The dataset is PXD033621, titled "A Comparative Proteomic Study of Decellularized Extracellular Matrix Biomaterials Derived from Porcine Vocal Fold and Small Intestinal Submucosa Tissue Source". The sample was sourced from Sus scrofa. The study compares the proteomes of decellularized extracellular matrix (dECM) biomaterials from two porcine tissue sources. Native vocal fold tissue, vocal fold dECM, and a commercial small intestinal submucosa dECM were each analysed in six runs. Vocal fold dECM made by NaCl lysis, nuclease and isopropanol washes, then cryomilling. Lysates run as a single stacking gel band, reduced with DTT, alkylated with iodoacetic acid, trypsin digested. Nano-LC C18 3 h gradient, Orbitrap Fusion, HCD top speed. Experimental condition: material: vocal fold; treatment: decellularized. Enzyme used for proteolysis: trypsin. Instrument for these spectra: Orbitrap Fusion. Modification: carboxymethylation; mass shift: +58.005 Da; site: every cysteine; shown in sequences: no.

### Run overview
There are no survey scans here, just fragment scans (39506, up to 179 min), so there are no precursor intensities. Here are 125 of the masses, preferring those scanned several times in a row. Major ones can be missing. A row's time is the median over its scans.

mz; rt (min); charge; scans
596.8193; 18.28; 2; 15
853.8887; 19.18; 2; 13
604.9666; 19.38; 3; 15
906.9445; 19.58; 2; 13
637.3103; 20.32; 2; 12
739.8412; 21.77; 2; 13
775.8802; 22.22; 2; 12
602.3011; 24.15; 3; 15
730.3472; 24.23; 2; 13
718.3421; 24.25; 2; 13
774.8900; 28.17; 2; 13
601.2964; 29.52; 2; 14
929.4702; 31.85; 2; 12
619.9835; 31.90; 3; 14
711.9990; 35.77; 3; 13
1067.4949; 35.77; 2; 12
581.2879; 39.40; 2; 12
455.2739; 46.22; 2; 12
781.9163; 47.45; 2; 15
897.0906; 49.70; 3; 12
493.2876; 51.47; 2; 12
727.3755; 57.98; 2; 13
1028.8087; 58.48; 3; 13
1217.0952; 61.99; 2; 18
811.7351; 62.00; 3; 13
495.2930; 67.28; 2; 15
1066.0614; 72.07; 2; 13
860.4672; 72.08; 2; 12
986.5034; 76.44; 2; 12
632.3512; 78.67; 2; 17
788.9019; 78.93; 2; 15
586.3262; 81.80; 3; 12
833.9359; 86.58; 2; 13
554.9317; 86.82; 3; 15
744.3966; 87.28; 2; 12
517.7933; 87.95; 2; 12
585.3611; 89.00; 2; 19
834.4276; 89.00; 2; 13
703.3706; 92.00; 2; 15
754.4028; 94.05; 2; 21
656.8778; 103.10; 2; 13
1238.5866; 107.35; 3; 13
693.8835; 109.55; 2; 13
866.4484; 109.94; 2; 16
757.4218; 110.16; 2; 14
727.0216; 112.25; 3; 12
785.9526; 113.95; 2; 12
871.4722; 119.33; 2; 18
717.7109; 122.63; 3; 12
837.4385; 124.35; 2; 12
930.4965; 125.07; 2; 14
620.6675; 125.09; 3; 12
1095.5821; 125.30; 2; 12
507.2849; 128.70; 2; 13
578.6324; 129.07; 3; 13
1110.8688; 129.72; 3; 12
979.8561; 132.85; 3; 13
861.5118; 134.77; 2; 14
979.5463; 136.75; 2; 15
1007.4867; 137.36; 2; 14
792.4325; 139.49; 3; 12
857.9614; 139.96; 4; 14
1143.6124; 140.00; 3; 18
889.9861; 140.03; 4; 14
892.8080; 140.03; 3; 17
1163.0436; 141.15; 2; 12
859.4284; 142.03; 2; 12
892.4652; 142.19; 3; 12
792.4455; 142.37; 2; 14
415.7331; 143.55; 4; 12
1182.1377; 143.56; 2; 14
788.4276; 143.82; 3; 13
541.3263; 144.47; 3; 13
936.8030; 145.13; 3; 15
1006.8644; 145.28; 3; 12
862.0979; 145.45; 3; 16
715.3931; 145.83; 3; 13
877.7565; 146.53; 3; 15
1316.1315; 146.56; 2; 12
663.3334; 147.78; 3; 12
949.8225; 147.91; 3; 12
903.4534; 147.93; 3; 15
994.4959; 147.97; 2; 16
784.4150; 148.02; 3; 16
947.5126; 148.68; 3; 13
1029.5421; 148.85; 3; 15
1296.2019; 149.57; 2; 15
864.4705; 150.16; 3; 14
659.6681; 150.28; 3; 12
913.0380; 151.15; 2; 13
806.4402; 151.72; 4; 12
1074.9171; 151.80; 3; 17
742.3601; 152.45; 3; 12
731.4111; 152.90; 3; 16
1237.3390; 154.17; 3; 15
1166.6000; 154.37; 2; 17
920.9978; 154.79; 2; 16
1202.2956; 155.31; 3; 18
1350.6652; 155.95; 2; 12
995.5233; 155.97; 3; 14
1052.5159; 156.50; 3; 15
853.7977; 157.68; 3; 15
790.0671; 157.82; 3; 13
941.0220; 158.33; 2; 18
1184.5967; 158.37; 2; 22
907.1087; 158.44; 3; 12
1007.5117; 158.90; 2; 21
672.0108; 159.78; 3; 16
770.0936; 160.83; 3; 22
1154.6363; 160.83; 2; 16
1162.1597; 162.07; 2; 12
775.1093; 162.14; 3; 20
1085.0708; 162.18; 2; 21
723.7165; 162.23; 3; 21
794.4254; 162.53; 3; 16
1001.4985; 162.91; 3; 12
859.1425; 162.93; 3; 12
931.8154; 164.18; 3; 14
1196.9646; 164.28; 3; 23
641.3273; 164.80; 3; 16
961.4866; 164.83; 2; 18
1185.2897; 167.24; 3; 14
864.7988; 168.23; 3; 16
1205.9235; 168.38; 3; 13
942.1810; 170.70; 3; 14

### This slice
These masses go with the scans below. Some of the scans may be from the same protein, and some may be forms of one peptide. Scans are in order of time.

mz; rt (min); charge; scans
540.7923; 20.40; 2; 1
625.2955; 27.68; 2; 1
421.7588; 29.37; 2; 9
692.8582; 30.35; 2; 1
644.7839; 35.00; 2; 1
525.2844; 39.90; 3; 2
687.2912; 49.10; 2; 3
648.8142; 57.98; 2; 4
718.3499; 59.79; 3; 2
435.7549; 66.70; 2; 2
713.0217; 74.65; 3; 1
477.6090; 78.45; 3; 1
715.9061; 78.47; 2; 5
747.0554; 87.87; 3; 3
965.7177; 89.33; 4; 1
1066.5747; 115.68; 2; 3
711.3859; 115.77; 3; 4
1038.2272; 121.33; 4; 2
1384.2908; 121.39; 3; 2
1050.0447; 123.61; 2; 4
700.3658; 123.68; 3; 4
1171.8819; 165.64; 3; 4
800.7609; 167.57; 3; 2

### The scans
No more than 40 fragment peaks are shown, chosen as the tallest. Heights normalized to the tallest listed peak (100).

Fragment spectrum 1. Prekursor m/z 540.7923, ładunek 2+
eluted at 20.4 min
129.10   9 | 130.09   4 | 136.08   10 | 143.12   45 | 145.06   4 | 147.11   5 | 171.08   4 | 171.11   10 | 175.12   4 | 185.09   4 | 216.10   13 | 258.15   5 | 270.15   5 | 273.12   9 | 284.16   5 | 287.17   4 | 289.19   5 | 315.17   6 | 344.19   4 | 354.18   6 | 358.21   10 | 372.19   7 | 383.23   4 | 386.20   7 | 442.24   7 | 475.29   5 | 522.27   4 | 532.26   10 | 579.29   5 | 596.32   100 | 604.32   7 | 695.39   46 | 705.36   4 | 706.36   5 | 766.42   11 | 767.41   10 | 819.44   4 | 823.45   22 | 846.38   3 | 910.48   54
Proposed sequence: GISGAVGPP[Oxidation]GPR [moderate]
Explained peaks: 596.32 y6, 910.48 y10, 695.39 y7, 143.12 a2, 823.45 y9, 216.10 internal SGA, 766.42 y8, 171.11 b2, 358.21 a5, 386.20 b5, 442.24 y4, 315.17 b4, 258.15 b3, 579.29 y6-NH3, 175.12 y1, 522.27 y5-NH3, 145.06 internal SG, 287.17 a4, 171.08 internal P[Oxidation]G

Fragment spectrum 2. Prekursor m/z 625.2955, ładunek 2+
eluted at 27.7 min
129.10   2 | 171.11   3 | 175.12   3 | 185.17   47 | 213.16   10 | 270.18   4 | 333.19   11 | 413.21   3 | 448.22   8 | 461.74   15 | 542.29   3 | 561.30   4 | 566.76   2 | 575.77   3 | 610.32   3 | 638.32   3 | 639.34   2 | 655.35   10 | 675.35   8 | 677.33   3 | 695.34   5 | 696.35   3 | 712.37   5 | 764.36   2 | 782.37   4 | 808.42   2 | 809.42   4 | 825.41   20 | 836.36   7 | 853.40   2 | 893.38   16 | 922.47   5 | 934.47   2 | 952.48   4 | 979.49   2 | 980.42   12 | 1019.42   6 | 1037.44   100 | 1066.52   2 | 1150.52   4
Proposed sequence: VIGSGCNLDSAR [very high]
Explained peaks: 1037.44 y10, 185.17 a2, 893.38 y8, 980.42 y9, 333.19 y3, 213.16 b2, 675.35 y6, 448.22 y4, 836.36 y7, 1019.42 y10-H2O, 561.30 y5, 1150.52 y11, 270.18 b3, 171.11 internal IG, 175.12 y1, 575.77 y11 2+, 566.76 y11-H2O 2+

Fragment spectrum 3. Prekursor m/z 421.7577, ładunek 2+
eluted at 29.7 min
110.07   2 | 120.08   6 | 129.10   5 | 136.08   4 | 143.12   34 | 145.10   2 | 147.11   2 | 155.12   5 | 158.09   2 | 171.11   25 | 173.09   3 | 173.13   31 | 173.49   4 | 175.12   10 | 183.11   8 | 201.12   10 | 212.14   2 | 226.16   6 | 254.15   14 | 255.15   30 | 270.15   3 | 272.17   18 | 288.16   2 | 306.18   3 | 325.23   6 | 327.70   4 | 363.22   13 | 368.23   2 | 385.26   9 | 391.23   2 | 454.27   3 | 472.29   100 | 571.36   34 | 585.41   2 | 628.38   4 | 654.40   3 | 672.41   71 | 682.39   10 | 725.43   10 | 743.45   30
Proposed sequence: VATVSLPR [very high]
Explained peaks: 472.29 y4, 672.41 y6, 143.12 a2, 571.36 y5, 173.13 internal TV-CO, 255.15 y2-NH3, 743.45 y7, 171.11 b2, 272.17 y2, 254.15 b3-H2O, 363.22 y7-H2O 2+, 725.43 y7-H2O, 201.12 internal TV, 175.12 y1, 385.26 y3, 183.11 internal TV-H2O, 327.70 y6-H2O 2+, 270.15 internal TVS-H2O, 173.09 internal AT, 654.40 y6-H2O, 454.27 y4-H2O, 288.16 internal TVS, 368.23 y3-NH3, 145.10 internal AT-CO, 158.09 y1-NH3

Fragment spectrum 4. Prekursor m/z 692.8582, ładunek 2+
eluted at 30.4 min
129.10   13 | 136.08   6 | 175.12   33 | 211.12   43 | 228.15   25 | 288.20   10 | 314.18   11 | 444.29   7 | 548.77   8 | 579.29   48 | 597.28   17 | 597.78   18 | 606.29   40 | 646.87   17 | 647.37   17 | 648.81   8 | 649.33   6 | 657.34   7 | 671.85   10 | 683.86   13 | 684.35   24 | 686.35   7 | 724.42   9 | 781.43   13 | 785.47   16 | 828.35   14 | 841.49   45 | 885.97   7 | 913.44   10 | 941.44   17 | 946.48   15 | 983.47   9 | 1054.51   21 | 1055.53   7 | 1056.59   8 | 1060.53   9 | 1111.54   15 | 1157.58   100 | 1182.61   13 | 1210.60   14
Proposed sequence: ARPNCGGNLLGVR [very high]
Explained peaks: 1157.58 y11, 579.29 y11 2+, 211.12 b2-NH3, 175.12 y1, 228.15 b2, 684.35 parent-NH3 2+, 1054.51 b10, 597.78 b12-NH3 2+ isotope, 941.44 b9, 597.28 b12-NH3 2+, 785.47 y8, 946.48 y9, 1111.54 b11, 828.35 b8, 1210.60 b12, 683.86 parent-H2O 2+, 1182.61 a12, 314.18 y3-NH3, 913.44 a9, 1060.53 y10, 444.29 y4, 657.34 y12 2+

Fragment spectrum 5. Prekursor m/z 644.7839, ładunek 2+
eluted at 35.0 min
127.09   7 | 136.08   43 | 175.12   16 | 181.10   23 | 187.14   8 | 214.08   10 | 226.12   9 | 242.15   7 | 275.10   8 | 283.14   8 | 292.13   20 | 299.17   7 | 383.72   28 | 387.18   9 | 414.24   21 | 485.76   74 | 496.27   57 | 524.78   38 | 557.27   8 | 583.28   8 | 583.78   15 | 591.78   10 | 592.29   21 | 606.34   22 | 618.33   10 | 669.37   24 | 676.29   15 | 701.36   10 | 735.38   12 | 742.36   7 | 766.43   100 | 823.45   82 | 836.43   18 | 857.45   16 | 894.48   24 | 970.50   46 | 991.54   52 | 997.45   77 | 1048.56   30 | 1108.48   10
Proposed sequence: YQCTEGFVQR [very high]
Explained peaks: 997.45 y8, 136.08 imm. Y, 606.34 y5, 292.13 b2, 836.43 y7, 175.12 y1, 735.38 y6, 1108.48 y9-NH3, 275.10 b2-NH3

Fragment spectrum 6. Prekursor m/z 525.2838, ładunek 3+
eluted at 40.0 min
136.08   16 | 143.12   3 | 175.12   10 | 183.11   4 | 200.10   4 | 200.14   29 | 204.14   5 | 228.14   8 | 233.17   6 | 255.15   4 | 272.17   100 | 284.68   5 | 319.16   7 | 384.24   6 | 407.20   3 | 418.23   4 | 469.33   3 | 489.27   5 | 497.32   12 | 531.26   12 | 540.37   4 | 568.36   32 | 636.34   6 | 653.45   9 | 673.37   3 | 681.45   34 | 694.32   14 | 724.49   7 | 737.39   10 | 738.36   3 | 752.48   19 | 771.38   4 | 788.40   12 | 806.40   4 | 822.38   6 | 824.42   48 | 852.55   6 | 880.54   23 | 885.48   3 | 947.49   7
Proposed sequence: RVQIALAQYSGDPR [very high]
Explained peaks: 272.17 y2, 681.45 b6, 568.36 b5, 200.14 internal VQ-CO, 880.54 b8, 752.48 b7, 136.08 imm. Y, 694.32 y6, 531.26 y5, 497.32 b4, 175.12 y1, 653.45 a6, 228.14 internal VQ, 724.49 a7, 384.24 b3, 822.38 y7, 852.55 a8, 284.68 b5 2+, 540.37 a5, 200.10 internal AQ, 255.15 y2-NH3, 469.33 a4

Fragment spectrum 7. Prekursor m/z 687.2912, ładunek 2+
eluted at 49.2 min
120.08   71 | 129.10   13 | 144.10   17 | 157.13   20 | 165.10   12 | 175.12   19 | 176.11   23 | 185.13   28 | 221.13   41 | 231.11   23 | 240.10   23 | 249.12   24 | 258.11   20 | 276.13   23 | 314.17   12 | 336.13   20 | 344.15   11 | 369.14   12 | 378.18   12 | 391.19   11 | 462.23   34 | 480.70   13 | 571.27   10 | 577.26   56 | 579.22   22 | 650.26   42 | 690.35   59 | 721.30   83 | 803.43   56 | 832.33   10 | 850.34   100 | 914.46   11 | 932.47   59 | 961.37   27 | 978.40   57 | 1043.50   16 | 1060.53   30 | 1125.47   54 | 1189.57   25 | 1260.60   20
Proposed sequence: FTFQEAANECR [very high]
Explained peaks: 850.34 y7, 721.30 y6, 120.08 imm. F, 978.40 y8, 1125.47 y9, 650.26 y5, 221.13 a2, 961.37 y8-NH3, 249.12 b2, 231.11 b2-H2O, 276.13 internal FQ, 240.10 internal QE-H2O, 579.22 y4, 258.11 internal QE, 336.13 y2, 175.12 y1, 480.70 y8-H2O 2+, 378.18 b3-H2O, 832.33 y7-H2O

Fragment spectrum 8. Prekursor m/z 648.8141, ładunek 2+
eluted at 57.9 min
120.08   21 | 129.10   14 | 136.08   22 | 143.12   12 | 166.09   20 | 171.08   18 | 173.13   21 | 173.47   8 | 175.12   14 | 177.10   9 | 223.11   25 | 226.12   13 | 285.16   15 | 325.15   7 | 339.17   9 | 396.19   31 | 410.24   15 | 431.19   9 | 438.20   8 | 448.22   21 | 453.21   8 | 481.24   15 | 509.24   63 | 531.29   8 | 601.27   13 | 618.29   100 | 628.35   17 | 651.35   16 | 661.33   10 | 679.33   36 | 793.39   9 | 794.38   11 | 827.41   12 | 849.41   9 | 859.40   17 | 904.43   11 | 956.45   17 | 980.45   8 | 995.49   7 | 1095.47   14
Proposed sequence: no reliable match

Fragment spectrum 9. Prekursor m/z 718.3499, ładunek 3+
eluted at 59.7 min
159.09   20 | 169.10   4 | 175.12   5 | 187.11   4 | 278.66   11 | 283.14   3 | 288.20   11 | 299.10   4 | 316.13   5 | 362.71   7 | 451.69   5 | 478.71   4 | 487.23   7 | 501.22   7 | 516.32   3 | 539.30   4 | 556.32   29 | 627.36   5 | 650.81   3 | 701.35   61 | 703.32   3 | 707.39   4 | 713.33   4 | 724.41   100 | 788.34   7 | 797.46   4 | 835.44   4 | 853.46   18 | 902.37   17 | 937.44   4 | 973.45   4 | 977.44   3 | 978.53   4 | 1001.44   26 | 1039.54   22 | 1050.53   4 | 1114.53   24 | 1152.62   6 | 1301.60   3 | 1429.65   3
Proposed sequence: DVTHSTM[Oxidation]NVLWEPAPGQVR [very high]
Explained peaks: 724.41 y7, 556.32 y5, 1001.44 b9, 1114.53 b10, 1039.54 y9, 159.09 imm. W, 853.46 y8, 902.37 b8, 278.66 y5 2+, 362.71 y7 2+, 788.34 b7, 501.22 b9 2+, 1152.62 y10, 627.36 y6, 175.12 y1, 451.69 b8 2+, 316.13 internal WE, 539.30 y5-NH3, 169.10 internal PA, 937.44 b9-CH4SO, 835.44 y8-H2O, 973.45 a9, 1050.53 b10-CH4SO, 187.11 a2, 707.39 y7-NH3, 650.81 b11 2+, 283.14 internal PGQ, 1429.65 b12

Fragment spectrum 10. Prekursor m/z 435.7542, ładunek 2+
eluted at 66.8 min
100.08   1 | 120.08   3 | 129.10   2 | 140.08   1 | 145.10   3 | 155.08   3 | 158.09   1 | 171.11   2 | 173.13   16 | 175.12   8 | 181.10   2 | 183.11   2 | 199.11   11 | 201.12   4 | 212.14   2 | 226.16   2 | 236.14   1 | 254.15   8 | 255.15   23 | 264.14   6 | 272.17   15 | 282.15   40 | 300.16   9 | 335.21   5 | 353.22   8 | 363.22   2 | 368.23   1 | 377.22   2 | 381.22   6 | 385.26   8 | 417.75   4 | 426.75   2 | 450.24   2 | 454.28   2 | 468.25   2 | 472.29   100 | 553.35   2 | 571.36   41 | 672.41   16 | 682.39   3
Compared with scan 3, this peptide measures about 27.99 Da heavier. Recurring here: scan 3's y1, y2, y3, y4, y5 and y6. Shifted by that mass: scan 3's b2 to 199.11.
Proposed sequence: [Formyl]-VATVSLPR [high]
Explained peaks: 472.29 y4, 571.36 y5, 282.15 b3-H2O, 255.15 y2-NH3, 672.41 y6, 173.13 internal TV-CO, 272.17 y2, 199.11 b2, 300.16 b3, 385.26 y3, 175.12 y1, 381.22 b4-H2O, 201.12 internal TV, 171.11 a2, 183.11 internal TV-H2O, 363.22 y7-H2O 2+, 426.75 parent-H2O 2+, 468.25 b5-H2O, 181.10 b2-H2O, 553.35 y5-H2O, 454.28 y4-H2O, 100.08 a1, 368.23 y3-NH3, 158.09 y1-NH3

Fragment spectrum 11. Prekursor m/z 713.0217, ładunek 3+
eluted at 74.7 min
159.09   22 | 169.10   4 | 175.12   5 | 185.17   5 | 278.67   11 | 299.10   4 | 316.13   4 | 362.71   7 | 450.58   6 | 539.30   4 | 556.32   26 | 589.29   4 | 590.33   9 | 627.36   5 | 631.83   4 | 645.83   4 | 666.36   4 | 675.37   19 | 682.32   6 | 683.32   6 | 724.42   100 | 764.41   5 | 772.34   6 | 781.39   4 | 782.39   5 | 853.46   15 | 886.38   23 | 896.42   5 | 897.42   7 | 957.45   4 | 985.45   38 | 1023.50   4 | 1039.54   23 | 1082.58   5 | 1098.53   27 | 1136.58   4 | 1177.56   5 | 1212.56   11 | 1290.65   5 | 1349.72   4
Relative to scan 9, the neutral mass is about 15.98 Da lighter. Shared peaks include scan 9's y1, y5, y5 2+, y6, y7, y7 2+, y8 and y9. Moved by the same mass: that scan's b7 to 772.34, b8 to 886.38, b9 to 985.45, b10 to 1098.53.
Proposed sequence: DVTHSTMNVLWEPAPGQVR [very high]
Explained peaks: 724.42 y7, 985.45 b9, 1098.53 b10, 556.32 y5, 886.38 b8, 1039.54 y9, 159.09 imm. W, 853.46 y8, 278.67 y5 2+, 362.71 y7 2+, 772.34 b7, 627.36 y6, 175.12 y1, 957.45 a9, 316.13 internal WE, 539.30 y5-NH3, 169.10 internal PA

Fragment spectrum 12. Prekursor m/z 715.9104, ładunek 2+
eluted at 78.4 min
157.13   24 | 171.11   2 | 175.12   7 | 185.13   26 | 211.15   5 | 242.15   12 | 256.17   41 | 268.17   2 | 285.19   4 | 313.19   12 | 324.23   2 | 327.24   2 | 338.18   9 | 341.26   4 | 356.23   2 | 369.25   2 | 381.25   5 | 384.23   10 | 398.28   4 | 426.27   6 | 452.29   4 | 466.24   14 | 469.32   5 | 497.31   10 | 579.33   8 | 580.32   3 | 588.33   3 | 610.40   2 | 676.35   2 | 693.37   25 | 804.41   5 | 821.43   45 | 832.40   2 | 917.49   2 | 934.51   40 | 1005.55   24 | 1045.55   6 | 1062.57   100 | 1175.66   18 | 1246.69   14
Proposed sequence: ALALGALQNIQYR [very high]
Explained peaks: 1062.57 y9, 821.43 y6, 256.17 b3, 934.51 y7, 185.13 b2, 693.37 y5, 1005.55 y8, 157.13 a2, 1175.66 y10, 466.24 y3, 1246.69 y11, 313.19 internal ALQ, 242.15 internal LQ, 497.31 b6, 338.18 y2, 579.33 y4, 175.12 y1, 1045.55 y9-NH3, 426.27 b5, 804.41 y6-NH3, 469.32 a6, 341.26 a4, 398.28 a5, 588.33 y10 2+, 917.49 y7-NH3, 369.25 b4, 610.40 b7, 171.11 internal LG, 676.35 y5-NH3

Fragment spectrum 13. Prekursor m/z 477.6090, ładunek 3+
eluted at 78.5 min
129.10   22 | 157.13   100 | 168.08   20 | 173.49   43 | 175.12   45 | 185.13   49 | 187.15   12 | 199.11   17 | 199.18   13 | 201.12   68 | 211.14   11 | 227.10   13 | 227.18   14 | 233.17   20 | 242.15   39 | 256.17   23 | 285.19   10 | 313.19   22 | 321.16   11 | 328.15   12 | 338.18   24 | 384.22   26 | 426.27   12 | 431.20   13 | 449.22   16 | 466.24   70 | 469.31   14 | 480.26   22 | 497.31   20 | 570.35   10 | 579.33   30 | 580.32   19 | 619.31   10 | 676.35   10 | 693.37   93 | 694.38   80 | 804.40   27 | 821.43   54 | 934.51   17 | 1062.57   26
Same neutral mass as scan 12, in a different charge state and at about the same time. Shared peaks include scan 12's y1, y2, y3, y4, y5, y6, y7 and y9.
Proposed sequence: ALALGALQNIQYR [very high]
Explained peaks: 157.13 a2, 693.37 y5, 466.24 y3, 821.43 y6, 185.13 b2, 175.12 y1, 242.15 internal LQ, 579.33 y4, 804.40 y6-NH3, 1062.57 y9, 338.18 y2, 256.17 b3, 313.19 internal ALQ, 497.31 b6, 934.51 y7, 449.22 y3-NH3, 469.31 a6, 426.27 b5, 321.16 y2-NH3, 676.35 y5-NH3

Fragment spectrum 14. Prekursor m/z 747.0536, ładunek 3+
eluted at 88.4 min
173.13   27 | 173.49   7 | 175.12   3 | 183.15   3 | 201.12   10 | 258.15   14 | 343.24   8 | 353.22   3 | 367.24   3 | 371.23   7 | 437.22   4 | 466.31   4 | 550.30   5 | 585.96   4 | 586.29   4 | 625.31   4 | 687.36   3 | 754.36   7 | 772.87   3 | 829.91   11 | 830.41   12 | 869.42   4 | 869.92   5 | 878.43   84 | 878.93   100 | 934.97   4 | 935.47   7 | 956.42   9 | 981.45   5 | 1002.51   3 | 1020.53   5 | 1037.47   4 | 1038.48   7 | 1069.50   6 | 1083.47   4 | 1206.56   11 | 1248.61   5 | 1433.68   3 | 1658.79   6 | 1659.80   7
Proposed sequence: TVGLLPPQNIHISDEWYTR [very high]
Explained peaks: 878.93 y14 2+ isotope, 878.43 y14 2+, 173.13 a2, 258.15 b3, 830.41 y13 2+ isotope, 1206.56 y9, 829.91 y13 2+, 201.12 b2, 956.42 y7, 343.24 a4, 935.47 y15 2+ isotope, 371.23 b4, 1659.80 y13 isotope, 754.36 y5, 1069.50 y8, 1658.79 y13, 869.92 y14-NH3 2+, 550.30 internal PPQNI, 625.31 y4, 466.31 b5-H2O, 869.42 y14-H2O 2+, 934.97 y15 2+, 437.22 internal PPQN, 772.87 y12-NH3 2+, 1433.68 y11, 353.22 b4-H2O, 175.12 y1, 687.36 internal PPQNIH

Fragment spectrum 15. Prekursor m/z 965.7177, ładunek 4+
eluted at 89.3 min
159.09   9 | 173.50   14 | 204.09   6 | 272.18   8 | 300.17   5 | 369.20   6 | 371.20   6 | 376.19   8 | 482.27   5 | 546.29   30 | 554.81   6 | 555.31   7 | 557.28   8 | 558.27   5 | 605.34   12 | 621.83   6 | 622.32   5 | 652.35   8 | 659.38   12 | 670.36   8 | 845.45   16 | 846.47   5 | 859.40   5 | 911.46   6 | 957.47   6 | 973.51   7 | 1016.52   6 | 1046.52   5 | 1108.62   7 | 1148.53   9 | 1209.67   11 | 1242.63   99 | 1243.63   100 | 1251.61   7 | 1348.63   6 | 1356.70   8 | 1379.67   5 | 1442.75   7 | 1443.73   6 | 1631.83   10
Proposed sequence: KQQSHLSSIVTPEEQEFVNNNAQDYQWIGLNDK [high]
Explained peaks: 546.29 y5, 845.45 y7, 605.34 b11 2+, 659.38 y6, 1209.67 b11, 1148.53 y19 2+, 159.09 imm. W, 376.19 y3, 1251.61 y10, 973.51 y8, 555.31 b10 2+ isotope, 1108.62 b10, 554.81 b10 2+, 911.46 b16 2+, 1379.67 y11

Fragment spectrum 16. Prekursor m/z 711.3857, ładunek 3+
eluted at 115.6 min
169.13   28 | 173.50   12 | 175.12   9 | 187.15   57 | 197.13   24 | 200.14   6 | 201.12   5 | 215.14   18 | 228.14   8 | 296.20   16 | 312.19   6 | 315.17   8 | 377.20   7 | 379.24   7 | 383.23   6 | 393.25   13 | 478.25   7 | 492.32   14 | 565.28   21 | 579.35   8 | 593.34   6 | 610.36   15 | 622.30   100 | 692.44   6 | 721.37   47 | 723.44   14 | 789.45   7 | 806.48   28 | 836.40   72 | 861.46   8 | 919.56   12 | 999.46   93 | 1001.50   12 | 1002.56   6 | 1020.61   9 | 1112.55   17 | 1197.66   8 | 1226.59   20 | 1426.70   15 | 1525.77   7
Proposed sequence: TLPVPVVSLNIYDVGSTAMR [very high]
Explained peaks: 622.30 y6, 999.46 y9, 836.40 y8, 187.15 a2, 721.37 y7, 197.13 b2-H2O, 565.28 y5, 1226.59 y11, 215.14 b2, 1112.55 y10, 296.20 internal VPV, 610.36 internal PVVSLN, 1426.70 y13, 492.32 internal PVPVV, 393.25 b4-H2O, 175.12 y1, 1020.61 b10, 228.14 internal LN, 579.35 internal PVPVVS, 861.46 y16 2+, 315.17 internal SLN, 377.20 y3, 1525.77 y14, 478.25 y4, 383.23 internal PVVS, 312.19 b3, 200.14 internal LN-CO, 201.12 internal SL

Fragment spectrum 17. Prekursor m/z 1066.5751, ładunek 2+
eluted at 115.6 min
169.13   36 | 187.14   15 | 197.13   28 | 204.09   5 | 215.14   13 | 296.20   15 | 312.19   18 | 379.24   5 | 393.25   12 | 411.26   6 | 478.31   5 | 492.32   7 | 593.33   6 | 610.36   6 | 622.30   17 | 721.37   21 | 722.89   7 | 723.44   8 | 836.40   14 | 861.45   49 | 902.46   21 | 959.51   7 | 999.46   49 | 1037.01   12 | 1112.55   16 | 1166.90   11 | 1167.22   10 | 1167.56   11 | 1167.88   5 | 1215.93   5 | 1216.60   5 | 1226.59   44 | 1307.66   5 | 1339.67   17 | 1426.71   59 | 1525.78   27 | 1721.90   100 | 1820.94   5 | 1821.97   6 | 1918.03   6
Same neutral mass as scan 16, in a different charge state and at about the same time. Shared peaks include scan 16's y7, y8, y9, y10, y11, y13, y14 and y16 2+.
Proposed sequence: TLPVPVVSLNIYDVGSTAMR [very high]
Explained peaks: 1721.90 y16, 1426.71 y13, 999.46 y9, 861.45 y16 2+, 1226.59 y11, 197.13 b2-H2O, 1525.78 y14, 721.37 y7, 312.19 b3, 1339.67 y12, 622.30 y6, 1112.55 y10, 296.20 internal VPV, 187.14 a2, 836.40 y8, 215.14 b2, 393.25 b4-H2O, 959.51 y18 2+, 492.32 internal PVPVV, 411.26 b4, 1918.03 y18, 610.36 internal PVVSLN

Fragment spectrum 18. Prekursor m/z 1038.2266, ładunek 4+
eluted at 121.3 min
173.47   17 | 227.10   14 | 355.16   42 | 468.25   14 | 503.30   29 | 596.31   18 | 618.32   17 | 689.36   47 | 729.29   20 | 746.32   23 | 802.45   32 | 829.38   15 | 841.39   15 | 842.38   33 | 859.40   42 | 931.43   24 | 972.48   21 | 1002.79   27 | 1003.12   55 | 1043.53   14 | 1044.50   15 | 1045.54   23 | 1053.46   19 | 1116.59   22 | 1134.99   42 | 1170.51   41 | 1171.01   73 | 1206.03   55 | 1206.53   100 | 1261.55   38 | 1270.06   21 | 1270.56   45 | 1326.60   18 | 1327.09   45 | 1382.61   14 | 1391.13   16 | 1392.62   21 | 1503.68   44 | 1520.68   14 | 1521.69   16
Proposed sequence: ACLQNSAIIATPEQLQAAYEDGFHQCDAGWLADQTVR [very high]
Explained peaks: 1206.53 y21 2+ isotope, 1171.01 y20 2+ isotope, 1003.12 y26 3+ isotope, 1206.03 y21 2+, 689.36 y6, 1270.56 y22 2+ isotope, 1327.09 y23 2+ isotope, 1503.68 y26 2+, 859.40 b8, 355.16 internal PEQ, 1134.99 y19 2+, 1170.51 y20 2+, 1261.55 y22-NH3 2+, 842.38 b8-NH3, 802.45 y7, 503.30 y4, 1002.79 y26 3+, 931.43 y16 2+, 746.32 b7, 1045.54 y9, 1116.59 y10, 972.48 b9, 1270.06 y22 2+, 1392.62 y12, 729.29 b7-NH3, 1053.46 y18 2+, 1326.60 y23 2+, 596.31 internal PEQLQ, 618.32 y5, 1521.69 y13 isotope, 841.39 b8-H2O, 829.38 y14 2+, 1043.53 b10, 1520.68 y13, 468.25 internal PEQL, 227.10 internal PE

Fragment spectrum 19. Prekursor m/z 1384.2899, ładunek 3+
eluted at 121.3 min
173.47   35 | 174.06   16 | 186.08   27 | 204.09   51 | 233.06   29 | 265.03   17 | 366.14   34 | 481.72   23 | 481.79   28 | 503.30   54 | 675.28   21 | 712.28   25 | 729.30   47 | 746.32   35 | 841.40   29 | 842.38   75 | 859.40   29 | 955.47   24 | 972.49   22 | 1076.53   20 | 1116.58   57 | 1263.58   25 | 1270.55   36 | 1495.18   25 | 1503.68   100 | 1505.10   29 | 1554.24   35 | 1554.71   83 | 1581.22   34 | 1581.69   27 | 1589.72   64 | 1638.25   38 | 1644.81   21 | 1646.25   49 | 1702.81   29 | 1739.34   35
Proposed sequence: ACLQNSAIIATPEQLQAAYEDGFHQCDAGWLADQTVR picked at isotope +1 [high]
Explained peaks: 1503.68 y26 2+, 842.38 b8-NH3, 1589.72 y28 2+, 1116.58 y10, 503.30 y4, 1646.25 y29 2+, 729.30 b7-NH3, 746.32 b7, 1581.22 y28-NH3 2+, 859.40 b8, 233.06 b2, 841.40 b8-H2O, 1702.81 y30 2+, 1581.69 b29 2+, 1495.18 y26-NH3 2+, 955.47 b9-NH3, 972.49 b9, 675.28 b6

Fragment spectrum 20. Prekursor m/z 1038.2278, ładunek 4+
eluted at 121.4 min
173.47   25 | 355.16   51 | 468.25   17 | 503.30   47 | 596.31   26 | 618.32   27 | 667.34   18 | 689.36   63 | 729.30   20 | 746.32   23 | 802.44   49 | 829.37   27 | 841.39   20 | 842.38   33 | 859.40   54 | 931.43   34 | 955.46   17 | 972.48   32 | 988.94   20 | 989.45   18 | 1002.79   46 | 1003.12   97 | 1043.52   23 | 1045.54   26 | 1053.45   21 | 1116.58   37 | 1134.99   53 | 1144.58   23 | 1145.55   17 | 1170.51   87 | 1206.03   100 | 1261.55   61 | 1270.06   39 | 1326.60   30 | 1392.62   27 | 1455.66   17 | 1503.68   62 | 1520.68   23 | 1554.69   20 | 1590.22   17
The same precursor as scan 18 and at about the same time. Recurring here: that scan's y18 2+, y19 2+, y20 2+, y21 2+, y22 2+, y23 2+, y26 2+ and y26 3+.
Proposed sequence: ACLQNSAIIATPEQLQAAYEDGFHQCDAGWLADQTVR [very high]
Explained peaks: 1206.03 y21 2+, 1003.12 y26 3+ isotope, 1170.51 y20 2+, 689.36 y6, 1503.68 y26 2+, 1261.55 y22-NH3 2+, 859.40 b8, 1134.99 y19 2+, 355.16 internal PEQ, 802.44 y7, 503.30 y4, 1002.79 y26 3+, 1270.06 y22 2+, 1116.58 y10, 931.43 y16 2+, 842.38 b8-NH3, 972.48 b9, 1326.60 y23 2+, 618.32 y5, 829.37 y14 2+, 1392.62 y12, 596.31 internal PEQLQ, 1045.54 y9, 746.32 b7, 1520.68 y13, 1144.58 b11, 1043.52 b10, 1053.45 y18 2+, 841.39 b8-H2O, 988.94 y17 2+, 667.34 internal PEQLQA, 468.25 internal PEQL, 955.46 b9-NH3

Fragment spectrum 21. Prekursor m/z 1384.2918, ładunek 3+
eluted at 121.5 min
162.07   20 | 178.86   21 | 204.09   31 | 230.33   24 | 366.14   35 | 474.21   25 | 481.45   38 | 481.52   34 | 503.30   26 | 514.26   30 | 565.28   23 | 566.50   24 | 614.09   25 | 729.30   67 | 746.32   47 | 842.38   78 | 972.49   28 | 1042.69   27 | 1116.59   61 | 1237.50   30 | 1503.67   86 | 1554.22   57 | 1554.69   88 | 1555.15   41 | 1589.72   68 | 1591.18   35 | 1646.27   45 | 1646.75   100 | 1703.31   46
Proposed sequence: ACLQNSAIIATPEQLQAAYEDGFHQCDAGWLADQTVR picked at isotope +1 [low]
Explained peaks: 1646.75 y29 2+ isotope, 1503.67 y26 2+, 842.38 b8-NH3, 1589.72 y28 2+, 729.30 b7-NH3, 1116.59 y10, 1554.22 y27 2+, 746.32 b7, 1646.27 y29 2+, 972.49 b9, 503.30 y4, 474.21 b4

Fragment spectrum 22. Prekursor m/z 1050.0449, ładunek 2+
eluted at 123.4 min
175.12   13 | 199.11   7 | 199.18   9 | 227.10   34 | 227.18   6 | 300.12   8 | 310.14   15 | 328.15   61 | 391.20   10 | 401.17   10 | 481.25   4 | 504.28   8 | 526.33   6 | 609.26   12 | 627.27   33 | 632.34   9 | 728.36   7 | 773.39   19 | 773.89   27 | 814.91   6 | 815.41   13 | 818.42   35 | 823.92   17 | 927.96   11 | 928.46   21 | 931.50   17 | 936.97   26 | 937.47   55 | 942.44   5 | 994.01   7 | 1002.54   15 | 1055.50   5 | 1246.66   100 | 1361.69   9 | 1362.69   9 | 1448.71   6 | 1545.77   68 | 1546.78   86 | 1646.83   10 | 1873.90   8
Proposed sequence: LLPETPSDPFAIWQITDR [very high]
Explained peaks: 1246.66 y10, 1546.78 y13 isotope, 1545.77 y13, 328.15 internal PET, 937.47 y16 2+ isotope, 818.42 y6, 227.10 internal PE, 627.27 internal PETPSD, 773.89 y13 2+ isotope, 936.97 y16 2+, 928.46 y16-NH3 2+, 773.39 y13 2+, 931.50 y7, 823.92 y14 2+, 310.14 internal PET-H2O, 1002.54 y8, 175.12 y1, 927.96 y16-H2O 2+, 1646.83 y14, 391.20 y3, 401.17 internal TPSD, 1362.69 y11 isotope, 199.18 a2, 632.34 y5, 1361.69 y11, 300.12 internal PSD, 504.28 y4, 199.11 internal TP, 814.91 y14-H2O 2+, 1448.71 y12, 227.18 b2

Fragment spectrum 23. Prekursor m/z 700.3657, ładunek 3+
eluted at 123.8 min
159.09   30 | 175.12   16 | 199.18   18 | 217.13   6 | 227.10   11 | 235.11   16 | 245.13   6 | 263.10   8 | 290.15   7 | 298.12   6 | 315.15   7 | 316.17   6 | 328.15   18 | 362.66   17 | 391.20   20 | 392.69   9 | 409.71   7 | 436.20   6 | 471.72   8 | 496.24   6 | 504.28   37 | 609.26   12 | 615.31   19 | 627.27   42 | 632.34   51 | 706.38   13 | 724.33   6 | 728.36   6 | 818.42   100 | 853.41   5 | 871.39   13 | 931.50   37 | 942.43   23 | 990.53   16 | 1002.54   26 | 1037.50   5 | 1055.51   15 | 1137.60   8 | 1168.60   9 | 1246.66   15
The same neutral mass as scan 22, at another charge and at about the same time. Shared peaks include that scan's y1, y3, y4, y5, y6, y7, y8 and y10.
Proposed sequence: LLPETPSDPFAIWQITDR [very high]
Explained peaks: 818.42 y6, 632.34 y5, 627.27 internal PETPSD, 931.50 y7, 504.28 y4, 159.09 imm. W, 1002.54 y8, 391.20 y3, 615.31 y5-NH3, 199.18 a2, 328.15 internal PET, 175.12 y1, 1246.66 y10, 227.10 internal PE, 1168.60 b11, 315.15 internal WQ, 409.71 y6 2+, 290.15 y2, 316.17 internal PFA, 217.13 internal PF-CO, 245.13 internal PF

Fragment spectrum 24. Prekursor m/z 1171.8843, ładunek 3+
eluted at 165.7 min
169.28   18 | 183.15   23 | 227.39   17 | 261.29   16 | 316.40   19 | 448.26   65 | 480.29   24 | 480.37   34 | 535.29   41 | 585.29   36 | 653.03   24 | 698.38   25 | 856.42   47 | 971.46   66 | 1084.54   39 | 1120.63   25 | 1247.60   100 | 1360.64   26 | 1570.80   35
Proposed sequence: IEDNLITFVCETATSSCPLIYLDGYTSPGFK [high]
Explained peaks: 1247.60 y11, 971.46 y9, 448.26 y4, 856.42 y8, 535.29 y5, 1084.54 y10, 585.29 b5, 698.38 b6

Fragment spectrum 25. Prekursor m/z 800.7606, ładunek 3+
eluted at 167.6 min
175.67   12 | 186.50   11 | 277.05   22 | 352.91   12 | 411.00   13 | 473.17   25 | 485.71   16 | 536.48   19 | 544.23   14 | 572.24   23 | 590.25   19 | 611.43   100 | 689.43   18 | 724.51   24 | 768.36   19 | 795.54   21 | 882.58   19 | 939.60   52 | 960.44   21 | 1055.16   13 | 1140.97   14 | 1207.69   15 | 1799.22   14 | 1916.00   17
Proposed sequence: CDITVLQEVVDSTGSAIPLLLR [high]
Explained peaks: 611.43 y5, 939.60 y9, 473.17 b4-H2O, 724.51 y6, 572.24 b5-H2O, 277.05 b2, 795.54 y7, 960.44 b8, 882.58 y8, 590.25 b5

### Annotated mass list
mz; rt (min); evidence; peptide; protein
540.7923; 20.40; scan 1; GISGAVGPP[Oxidation]GPR (uncertain); COL12A1, if the peptide is right
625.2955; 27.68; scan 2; VIGSGCNLDSAR; LDHA (or a close relative)
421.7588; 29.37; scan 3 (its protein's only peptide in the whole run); VATVSLPR; Trypsin (P00761) (rests on one peptide)
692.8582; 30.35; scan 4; ARPNCGGNLLGVR; ACAN
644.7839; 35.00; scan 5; YQCTEGFVQR; ACAN
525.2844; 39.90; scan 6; RVQIALAQYSGDPR; COL12A1
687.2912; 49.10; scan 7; FTFQEAANECR; ACAN
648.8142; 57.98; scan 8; unknown; -
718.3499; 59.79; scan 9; DVTHSTM[Oxidation]NVLWEPAPGQVR; COL12A1
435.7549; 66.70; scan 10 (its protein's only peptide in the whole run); [Formyl]-VATVSLPR; Trypsin (P00761) (rests on one peptide)
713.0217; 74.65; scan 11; DVTHSTMNVLWEPAPGQVR; COL12A1
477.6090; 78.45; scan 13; ALALGALQNIQYR; COL12A1
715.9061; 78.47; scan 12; ALALGALQNIQYR; COL12A1
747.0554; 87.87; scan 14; TVGLLPPQNIHISDEWYTR; COL12A1
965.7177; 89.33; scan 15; KQQSHLSSIVTPEEQEFVNNNAQDYQWIGLNDK; ACAN
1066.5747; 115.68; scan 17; TLPVPVVSLNIYDVGSTAMR; COL12A1
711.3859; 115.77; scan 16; TLPVPVVSLNIYDVGSTAMR; COL12A1
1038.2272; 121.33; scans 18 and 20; ACLQNSAIIATPEQLQAAYEDGFHQCDAGWLADQTVR; ACAN
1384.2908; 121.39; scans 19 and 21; ACLQNSAIIATPEQLQAAYEDGFHQCDAGWLADQTVR picked at isotope +1; ACAN
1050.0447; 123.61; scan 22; LLPETPSDPFAIWQITDR; COL12A1
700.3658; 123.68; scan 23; LLPETPSDPFAIWQITDR; COL12A1
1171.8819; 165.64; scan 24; IEDNLITFVCETATSSCPLIYLDGYTSPGFK; COL12A1
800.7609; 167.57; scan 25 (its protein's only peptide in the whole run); CDITVLQEVVDSTGSAIPLLLR; DNASE1L1 (rests on one peptide)

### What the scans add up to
- Scans 4, 5, 7, 15, 18, 19 and 20: 5 peptides of Aggrecan core protein (ACAN, Q29011). These scans cover residues 174-210, 264-274, 314-326, 2254-2286 and 2378-2387 of its 2434 residues. Scan 21 may belong here too.
- Scans 6, 9, 11, 12, 13, 14, 16, 17, 22, 23 and 24: 7 peptides of Collagen alpha-1(XII) chain (COL12A1, A0A8D1QHX8). These scans cover residues 1236-1249, 1473-1492, 1577-1595, 2115-2133, 2387-2399, 2494-2524 and 2587-2604 of its 3065 residues. Scan 1 may belong here too.